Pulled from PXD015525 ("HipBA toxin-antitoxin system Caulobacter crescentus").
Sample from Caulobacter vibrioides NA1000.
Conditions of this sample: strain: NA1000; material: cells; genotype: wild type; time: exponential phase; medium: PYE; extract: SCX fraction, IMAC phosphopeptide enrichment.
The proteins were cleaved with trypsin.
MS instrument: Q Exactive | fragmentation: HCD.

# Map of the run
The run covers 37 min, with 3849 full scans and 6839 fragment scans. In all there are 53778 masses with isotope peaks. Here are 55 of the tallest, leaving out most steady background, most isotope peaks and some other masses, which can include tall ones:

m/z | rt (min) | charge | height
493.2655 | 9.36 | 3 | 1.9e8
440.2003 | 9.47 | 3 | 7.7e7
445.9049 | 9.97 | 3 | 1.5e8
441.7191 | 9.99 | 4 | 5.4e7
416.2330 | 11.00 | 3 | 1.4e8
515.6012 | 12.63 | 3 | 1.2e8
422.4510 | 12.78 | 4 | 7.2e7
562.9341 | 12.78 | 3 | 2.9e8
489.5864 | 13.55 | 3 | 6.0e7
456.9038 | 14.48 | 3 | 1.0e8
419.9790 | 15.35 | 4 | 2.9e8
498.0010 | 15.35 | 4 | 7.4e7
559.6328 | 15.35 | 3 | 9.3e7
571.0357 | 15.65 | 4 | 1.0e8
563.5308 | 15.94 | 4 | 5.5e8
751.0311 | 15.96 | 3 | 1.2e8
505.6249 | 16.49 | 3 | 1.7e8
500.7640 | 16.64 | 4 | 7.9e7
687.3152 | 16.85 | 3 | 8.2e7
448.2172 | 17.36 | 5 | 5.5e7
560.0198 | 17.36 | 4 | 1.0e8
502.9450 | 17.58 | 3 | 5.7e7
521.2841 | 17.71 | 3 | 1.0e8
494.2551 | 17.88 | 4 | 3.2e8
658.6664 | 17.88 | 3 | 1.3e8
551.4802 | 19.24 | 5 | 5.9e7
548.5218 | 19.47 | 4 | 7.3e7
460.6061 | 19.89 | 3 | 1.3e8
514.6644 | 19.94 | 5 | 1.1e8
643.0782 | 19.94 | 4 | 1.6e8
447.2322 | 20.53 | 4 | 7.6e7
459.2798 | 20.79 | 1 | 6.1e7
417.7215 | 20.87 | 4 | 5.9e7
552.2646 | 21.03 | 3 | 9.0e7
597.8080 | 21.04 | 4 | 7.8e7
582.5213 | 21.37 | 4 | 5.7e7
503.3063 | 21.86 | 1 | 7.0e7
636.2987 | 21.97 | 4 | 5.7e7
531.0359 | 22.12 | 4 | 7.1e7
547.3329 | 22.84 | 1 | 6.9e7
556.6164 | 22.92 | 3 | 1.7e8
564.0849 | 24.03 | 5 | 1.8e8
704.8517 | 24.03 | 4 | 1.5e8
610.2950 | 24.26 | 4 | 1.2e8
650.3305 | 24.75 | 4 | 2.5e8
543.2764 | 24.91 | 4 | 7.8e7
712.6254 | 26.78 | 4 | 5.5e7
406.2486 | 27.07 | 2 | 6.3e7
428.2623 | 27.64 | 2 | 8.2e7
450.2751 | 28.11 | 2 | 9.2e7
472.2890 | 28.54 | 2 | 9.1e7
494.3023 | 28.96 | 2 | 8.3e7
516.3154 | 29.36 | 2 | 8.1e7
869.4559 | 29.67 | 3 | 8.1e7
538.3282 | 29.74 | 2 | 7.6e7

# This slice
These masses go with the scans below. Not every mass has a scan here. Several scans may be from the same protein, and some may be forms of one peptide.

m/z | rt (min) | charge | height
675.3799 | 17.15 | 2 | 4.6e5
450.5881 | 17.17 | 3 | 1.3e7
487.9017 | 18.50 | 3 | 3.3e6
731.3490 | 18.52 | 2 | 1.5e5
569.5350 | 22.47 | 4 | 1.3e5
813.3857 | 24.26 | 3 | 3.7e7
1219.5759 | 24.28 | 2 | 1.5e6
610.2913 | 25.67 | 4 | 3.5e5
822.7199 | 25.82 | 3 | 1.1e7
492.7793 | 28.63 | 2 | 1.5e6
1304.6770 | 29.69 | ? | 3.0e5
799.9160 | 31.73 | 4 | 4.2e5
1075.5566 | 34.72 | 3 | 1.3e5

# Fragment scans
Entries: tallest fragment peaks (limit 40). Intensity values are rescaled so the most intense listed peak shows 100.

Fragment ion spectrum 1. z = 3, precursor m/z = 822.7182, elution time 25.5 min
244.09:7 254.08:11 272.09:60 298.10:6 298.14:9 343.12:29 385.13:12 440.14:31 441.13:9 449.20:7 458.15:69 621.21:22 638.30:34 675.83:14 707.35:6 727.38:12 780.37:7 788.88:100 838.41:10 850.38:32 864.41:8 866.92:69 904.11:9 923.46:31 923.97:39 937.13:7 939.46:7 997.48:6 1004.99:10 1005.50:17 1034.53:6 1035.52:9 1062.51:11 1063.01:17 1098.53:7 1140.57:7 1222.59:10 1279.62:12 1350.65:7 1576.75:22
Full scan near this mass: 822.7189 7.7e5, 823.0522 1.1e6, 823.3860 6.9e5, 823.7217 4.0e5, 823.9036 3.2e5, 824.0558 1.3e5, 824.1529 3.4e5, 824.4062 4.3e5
Putative IDs:
* (+27.99)-DQADYIGVPEAGPFKPDHYRY (high, 85%)
* something unlisted (very low, 15%)
From: Adenosylhomocysteinase (ahcY, Q9ABH0)
Peak assignments:
638.30 → y4
850.38 → y6
1222.59 → y9
1279.62 → y10
1350.65 → y11
675.83 → y11^2
1576.75 → y13
788.88 → y13^2
838.41 → y14^2
866.92 → y15^2
923.46 → y16^2
1004.99 → y17^2
1062.51 → y18^2
272.09 → b2
343.12 → b3
458.15 → b4
621.21 → b5
780.37 → y13-NH3^2
254.08 → b2-H2O
440.14 → b4-H2O
244.09 → a2
298.14 → int(PEA)
449.20 → int(DYIG)
923.97 → y16^2+i
1005.50 → y17^2+i
1063.01 → y18^2+i

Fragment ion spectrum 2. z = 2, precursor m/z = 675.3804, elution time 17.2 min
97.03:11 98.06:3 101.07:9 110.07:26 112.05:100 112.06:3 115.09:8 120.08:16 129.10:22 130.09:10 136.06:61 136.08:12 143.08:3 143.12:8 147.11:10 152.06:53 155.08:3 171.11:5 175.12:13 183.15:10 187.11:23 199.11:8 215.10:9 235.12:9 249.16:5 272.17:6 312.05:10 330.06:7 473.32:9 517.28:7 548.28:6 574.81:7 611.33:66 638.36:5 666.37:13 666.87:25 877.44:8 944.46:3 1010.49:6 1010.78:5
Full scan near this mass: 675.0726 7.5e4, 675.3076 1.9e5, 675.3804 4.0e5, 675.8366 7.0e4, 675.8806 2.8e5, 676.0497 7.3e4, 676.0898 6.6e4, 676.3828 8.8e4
Putative IDs:
* YLRDLTDRVAK (high, 90%)
From: Pyruvate, phosphate dikinase (CCNA_01538, A0A0H3C7L8)
Peak assignments:
147.11 → y1
473.32 → y4
548.28 → b4
877.44 → b7
517.28 → b8^2
129.10 → y1-H2O
130.09 → y1-NH3
249.16 → a2
666.37 → p-H2O^2
666.87 → p-NH3^2
136.08 → imm(Y)

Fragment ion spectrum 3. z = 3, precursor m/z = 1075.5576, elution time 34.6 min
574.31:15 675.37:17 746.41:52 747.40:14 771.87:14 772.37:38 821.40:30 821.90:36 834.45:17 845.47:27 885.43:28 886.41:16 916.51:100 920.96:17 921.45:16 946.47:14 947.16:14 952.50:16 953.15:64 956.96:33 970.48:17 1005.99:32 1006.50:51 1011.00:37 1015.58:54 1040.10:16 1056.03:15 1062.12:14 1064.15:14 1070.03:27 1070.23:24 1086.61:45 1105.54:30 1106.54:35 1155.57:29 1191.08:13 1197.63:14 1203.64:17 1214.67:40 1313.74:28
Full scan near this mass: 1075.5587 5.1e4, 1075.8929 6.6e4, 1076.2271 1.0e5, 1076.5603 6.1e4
Putative IDs: no confident match

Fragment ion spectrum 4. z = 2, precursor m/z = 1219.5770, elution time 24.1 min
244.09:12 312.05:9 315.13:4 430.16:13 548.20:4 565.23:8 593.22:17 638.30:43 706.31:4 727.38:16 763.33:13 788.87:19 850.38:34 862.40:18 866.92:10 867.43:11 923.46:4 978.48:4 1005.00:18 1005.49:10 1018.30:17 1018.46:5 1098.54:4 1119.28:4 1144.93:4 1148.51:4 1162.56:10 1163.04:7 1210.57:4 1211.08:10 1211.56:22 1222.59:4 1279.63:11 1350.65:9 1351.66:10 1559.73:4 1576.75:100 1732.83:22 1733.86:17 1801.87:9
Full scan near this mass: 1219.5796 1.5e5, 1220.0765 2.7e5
Against scan 1, the neutral mass is about 27.99 Da lighter. The peaks in common include scan 1's y9, y10, y11, y13, y13^2, y15^2, y16^2 and y17^2. Shifted by that mass: scan 1's b2 to 244.09, b3 to 315.13, b4 to 430.16, b5 to 593.22.
Putative IDs:
* DQADYIGVPEAGPFKPDHYRY (very high, 99%)
From: Adenosylhomocysteinase (ahcY, Q9ABH0)
Peak assignments:
638.30 → y4
850.38 → y6
978.48 → y7
1222.59 → y9
1279.63 → y10
1350.65 → y11
1576.75 → y13
788.87 → y13^2
1732.83 → y15
866.92 → y15^2
923.46 → y16^2
1005.00 → y17^2
244.09 → b2
315.13 → b3
430.16 → b4
593.22 → b5
706.31 → b6
763.33 → b7
862.40 → b8
1559.73 → y13-NH3
565.23 → a5
1210.57 → p-H2O^2
1211.08 → p-NH3^2
867.43 → y15^2+i
1351.66 → y11+i

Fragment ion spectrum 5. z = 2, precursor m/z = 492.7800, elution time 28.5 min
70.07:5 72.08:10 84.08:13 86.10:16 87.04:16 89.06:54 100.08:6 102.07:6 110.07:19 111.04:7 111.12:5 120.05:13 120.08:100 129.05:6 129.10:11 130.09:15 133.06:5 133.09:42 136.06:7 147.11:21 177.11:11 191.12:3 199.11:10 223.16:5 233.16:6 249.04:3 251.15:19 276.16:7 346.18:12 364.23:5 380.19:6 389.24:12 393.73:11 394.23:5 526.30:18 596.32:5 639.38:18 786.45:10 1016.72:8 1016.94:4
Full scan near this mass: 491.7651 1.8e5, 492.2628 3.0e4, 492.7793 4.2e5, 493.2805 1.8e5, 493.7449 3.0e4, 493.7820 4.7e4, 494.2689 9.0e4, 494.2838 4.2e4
Putative IDs:
* (+27.99)-VAFLHLEK (high, 85%)
* something unlisted (very low, 15%)
From: Adenosylhomocysteinase (ahcY, Q9ABH0)
Peak assignments:
147.11 → y1
276.16 → y2
389.24 → y3
526.30 → y4
639.38 → y5
786.45 → y6
393.73 → y6^2
199.11 → b2
346.18 → b3
596.32 → b5
129.10 → y1-H2O
130.09 → y1-NH3
100.08 → a1
223.16 → int(LH-CO)
251.15 → int(LH)
364.23 → int(LHL)
380.19 → int(HLE)
72.08 → imm(V)
84.08 → imm(K-NH3)
86.10 → imm(L/I)
110.07 → imm(H)
120.08 → imm(F)

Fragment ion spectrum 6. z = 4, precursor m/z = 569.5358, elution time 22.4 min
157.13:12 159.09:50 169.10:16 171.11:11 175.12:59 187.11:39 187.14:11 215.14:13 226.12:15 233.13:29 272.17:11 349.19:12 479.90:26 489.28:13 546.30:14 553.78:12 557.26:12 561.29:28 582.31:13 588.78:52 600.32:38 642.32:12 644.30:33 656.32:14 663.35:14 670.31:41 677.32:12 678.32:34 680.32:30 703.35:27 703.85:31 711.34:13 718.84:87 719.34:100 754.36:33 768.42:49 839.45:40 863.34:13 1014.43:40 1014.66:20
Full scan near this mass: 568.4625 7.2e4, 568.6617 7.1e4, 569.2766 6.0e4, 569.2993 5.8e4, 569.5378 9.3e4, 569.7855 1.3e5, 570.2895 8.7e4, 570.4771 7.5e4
Putative IDs:
* ARVWSPAAPYAEDLSDASGRR (high, 90%)
From: Transmembrane protein (CCNA_01158, A0A0H3C795)
Peak assignments:
175.12 → y1
546.30 → y5
588.78 → y11^2
670.31 → y12^2
718.84 → y13^2
754.36 → y14^2
600.32 → b5
349.19 → b6^2
768.42 → b7
839.45 → b8
582.31 → b5-H2O
169.10 → int(PA)
159.09 → imm(W)
719.34 → y13^2+i

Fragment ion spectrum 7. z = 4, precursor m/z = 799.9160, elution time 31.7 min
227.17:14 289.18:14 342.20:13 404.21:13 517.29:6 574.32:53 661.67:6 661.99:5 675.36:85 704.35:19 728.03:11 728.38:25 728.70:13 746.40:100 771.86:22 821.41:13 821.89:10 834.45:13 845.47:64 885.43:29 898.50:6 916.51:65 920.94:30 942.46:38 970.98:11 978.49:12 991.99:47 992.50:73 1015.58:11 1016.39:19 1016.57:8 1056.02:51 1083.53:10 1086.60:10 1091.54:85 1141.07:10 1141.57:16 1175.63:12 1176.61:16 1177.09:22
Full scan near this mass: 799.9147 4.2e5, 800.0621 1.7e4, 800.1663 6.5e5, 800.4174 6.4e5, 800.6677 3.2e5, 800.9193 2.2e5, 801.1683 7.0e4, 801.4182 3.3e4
Putative IDs:
* LLDPPLHEFLPHTEEDVQAVAVATGLDAAK (very high, 99%)
From: Pyruvate, phosphate dikinase (CCNA_01538, A0A0H3C7L8)
Peak assignments:
289.18 → y3
404.21 → y4
517.29 → y5
574.32 → y6
675.36 → y7
746.40 → y8
845.47 → y9
916.51 → y10
1015.58 → y11
1086.60 → y12
1141.57 → y22^2
227.17 → b2
342.20 → b3
1175.63 → b10
942.46 → b16^2
991.99 → b17^2
661.67 → b17^3
1056.02 → b18^2
704.35 → b18^3
1091.54 → b19^2
728.03 → b19^3
1141.07 → b20^2
898.50 → y10-H2O
885.43 → y18-H2O^2
992.50 → b17^2+i

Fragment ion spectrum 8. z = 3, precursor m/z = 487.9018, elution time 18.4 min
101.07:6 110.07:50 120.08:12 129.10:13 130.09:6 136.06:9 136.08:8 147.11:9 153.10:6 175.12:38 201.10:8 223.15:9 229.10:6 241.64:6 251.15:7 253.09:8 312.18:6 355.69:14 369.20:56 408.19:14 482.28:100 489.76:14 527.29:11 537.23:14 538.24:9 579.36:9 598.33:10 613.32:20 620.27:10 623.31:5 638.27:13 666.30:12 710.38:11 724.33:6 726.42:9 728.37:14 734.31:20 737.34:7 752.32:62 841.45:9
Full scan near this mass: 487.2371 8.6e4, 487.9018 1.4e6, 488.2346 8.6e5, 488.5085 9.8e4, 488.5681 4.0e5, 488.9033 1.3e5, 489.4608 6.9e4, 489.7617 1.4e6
Putative IDs:
* (+27.99)-ELHETNPMLGHR (high, 90%)
From: Pyruvate, phosphate dikinase (CCNA_01538, A0A0H3C7L8)
Peak assignments:
175.12 → y1
312.18 → y2
369.20 → y3
482.28 → y4
241.64 → y4^2
613.32 → y5
710.38 → y6
355.69 → y6^2
408.19 → b3
537.23 → b4
638.27 → b5
752.32 → b6
620.27 → b5-H2O
734.31 → b6-H2O
538.24 → b9-H2O^2
724.33 → a6
201.10 → int(PM-CO)
223.15 → int(LH-CO)
229.10 → int(PM)
251.15 → int(LH)
110.07 → imm(H)

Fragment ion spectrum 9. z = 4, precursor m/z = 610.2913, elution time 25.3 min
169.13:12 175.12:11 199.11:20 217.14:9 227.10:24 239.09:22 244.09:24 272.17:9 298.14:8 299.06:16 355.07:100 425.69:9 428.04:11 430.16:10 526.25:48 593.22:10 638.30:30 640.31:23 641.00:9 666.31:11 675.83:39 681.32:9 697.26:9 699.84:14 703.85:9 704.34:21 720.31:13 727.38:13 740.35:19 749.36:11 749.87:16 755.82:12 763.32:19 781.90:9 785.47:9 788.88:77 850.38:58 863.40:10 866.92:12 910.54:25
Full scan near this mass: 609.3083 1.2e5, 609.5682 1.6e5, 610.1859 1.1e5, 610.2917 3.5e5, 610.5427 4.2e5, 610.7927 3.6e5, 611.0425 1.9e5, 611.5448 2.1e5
Same neutral mass as scan 4, at another charge. The peaks in common include scan 4's b2, b4, b5, b7, y4, y6, y13^2 and y15^2.
Putative IDs:
* DQADYIGVPEAGPFKPDHYRY (very high, 99%)
From: Adenosylhomocysteinase (ahcY, Q9ABH0)
Peak assignments:
638.30 → y4
850.38 → y6
425.69 → y6^2
640.31 → y10^2
675.83 → y11^2
740.35 → y12^2
788.88 → y13^2
526.25 → y13^3
866.92 → y15^2
244.09 → b2
430.16 → b4
593.22 → b5
763.32 → b7
199.11 → int(PE-CO)
227.10 → int(PE)
298.14 → int(PEA)

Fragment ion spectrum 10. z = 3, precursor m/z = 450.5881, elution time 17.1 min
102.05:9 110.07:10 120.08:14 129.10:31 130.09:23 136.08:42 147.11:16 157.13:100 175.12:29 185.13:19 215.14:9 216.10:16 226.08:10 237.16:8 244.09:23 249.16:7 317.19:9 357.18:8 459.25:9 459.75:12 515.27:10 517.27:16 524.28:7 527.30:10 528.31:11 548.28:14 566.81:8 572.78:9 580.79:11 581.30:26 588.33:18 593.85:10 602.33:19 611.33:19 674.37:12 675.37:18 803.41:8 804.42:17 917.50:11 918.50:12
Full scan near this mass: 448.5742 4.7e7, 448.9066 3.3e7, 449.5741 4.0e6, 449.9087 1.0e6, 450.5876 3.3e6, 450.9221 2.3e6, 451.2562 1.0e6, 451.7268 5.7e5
Same neutral mass as scan 2, at another charge and at about the same time. The peaks in common include scan 2's b4, b8^2 and y1.
Putative IDs:
* YLRDLTDRVAK (very high, 99%)
From: Pyruvate, phosphate dikinase (CCNA_01538, A0A0H3C7L8)
Peak assignments:
147.11 → y1
237.16 → y4^2
917.50 → y8
459.25 → y8^2
548.28 → b4
517.27 → b8^2
566.81 → b9^2
602.33 → b10^2
129.10 → y1-H2O
130.09 → y1-NH3
249.16 → a2
675.37 → p^2
136.08 → imm(Y)

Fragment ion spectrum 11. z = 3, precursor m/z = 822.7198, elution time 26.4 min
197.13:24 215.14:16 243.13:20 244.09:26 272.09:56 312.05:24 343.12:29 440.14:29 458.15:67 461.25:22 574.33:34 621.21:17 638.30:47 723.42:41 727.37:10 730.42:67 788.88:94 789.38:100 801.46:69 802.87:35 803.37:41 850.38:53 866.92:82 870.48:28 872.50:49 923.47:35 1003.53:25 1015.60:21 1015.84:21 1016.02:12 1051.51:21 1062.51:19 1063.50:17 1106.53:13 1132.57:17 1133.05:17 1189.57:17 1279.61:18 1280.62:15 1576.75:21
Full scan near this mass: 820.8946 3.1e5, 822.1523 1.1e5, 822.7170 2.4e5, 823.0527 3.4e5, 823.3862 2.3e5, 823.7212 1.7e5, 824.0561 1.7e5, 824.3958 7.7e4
Putative IDs:
* (+27.99)-DQADYIGVPEAGPFKPDHYRY (very low, 35%)
* something unlisted (moderate, 65%)
From: Adenosylhomocysteinase (ahcY, Q9ABH0), if the peptide is right
Peak assignments:
638.30 → y4
850.38 → y6
1576.75 → y13
788.88 → y13^2
866.92 → y15^2
923.47 → y16^2
1062.51 → y18^2
272.09 → b2
343.12 → b3
458.15 → b4
621.21 → b5
440.14 → b4-H2O
244.09 → a2
197.13 → int(VP)
789.38 → y13^2+i

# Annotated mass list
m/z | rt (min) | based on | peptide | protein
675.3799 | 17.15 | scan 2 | YLRDLTDRVAK | Pyruvate, phosphate dikinase (A0A0H3C7L8)
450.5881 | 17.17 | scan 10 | YLRDLTDRVAK | Pyruvate, phosphate dikinase (A0A0H3C7L8)
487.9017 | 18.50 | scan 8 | (+27.99)-ELHETNPMLGHR | Pyruvate, phosphate dikinase (A0A0H3C7L8)
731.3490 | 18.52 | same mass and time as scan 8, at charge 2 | (+27.99)-ELHETNPMLGHR | Pyruvate, phosphate dikinase (A0A0H3C7L8)
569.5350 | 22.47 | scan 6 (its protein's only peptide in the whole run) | ARVWSPAAPYAEDLSDASGRR | Transmembrane protein (A0A0H3C795) (rests on one peptide)
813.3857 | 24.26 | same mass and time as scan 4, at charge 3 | DQADYIGVPEAGPFKPDHYRY | ahcY
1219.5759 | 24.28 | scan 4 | DQADYIGVPEAGPFKPDHYRY | ahcY
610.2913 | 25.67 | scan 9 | DQADYIGVPEAGPFKPDHYRY | ahcY
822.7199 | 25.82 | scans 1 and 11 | (+27.99)-DQADYIGVPEAGPFKPDHYRY | ahcY
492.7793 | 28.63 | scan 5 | (+27.99)-VAFLHLEK | ahcY
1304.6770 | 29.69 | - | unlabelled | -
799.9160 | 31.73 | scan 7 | LLDPPLHEFLPHTEEDVQAVAVATGLDAAK | Pyruvate, phosphate dikinase (A0A0H3C7L8)
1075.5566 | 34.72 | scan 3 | unlabelled | -

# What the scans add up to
- Scans 1, 4, 5 and 9: 2 peptides of Adenosylhomocysteinase (ahcY, Q9ABH0). These scans cover residues 425-432 and 443-463 of its 463 residues. Scan 11 may belong here too.
- Scans 2, 7, 8 and 10: 3 peptides of Pyruvate, phosphate dikinase (CCNA_01538, A0A0H3C7L8). These scans cover residues 638-667, 674-685 and 736-746 of its 896 residues.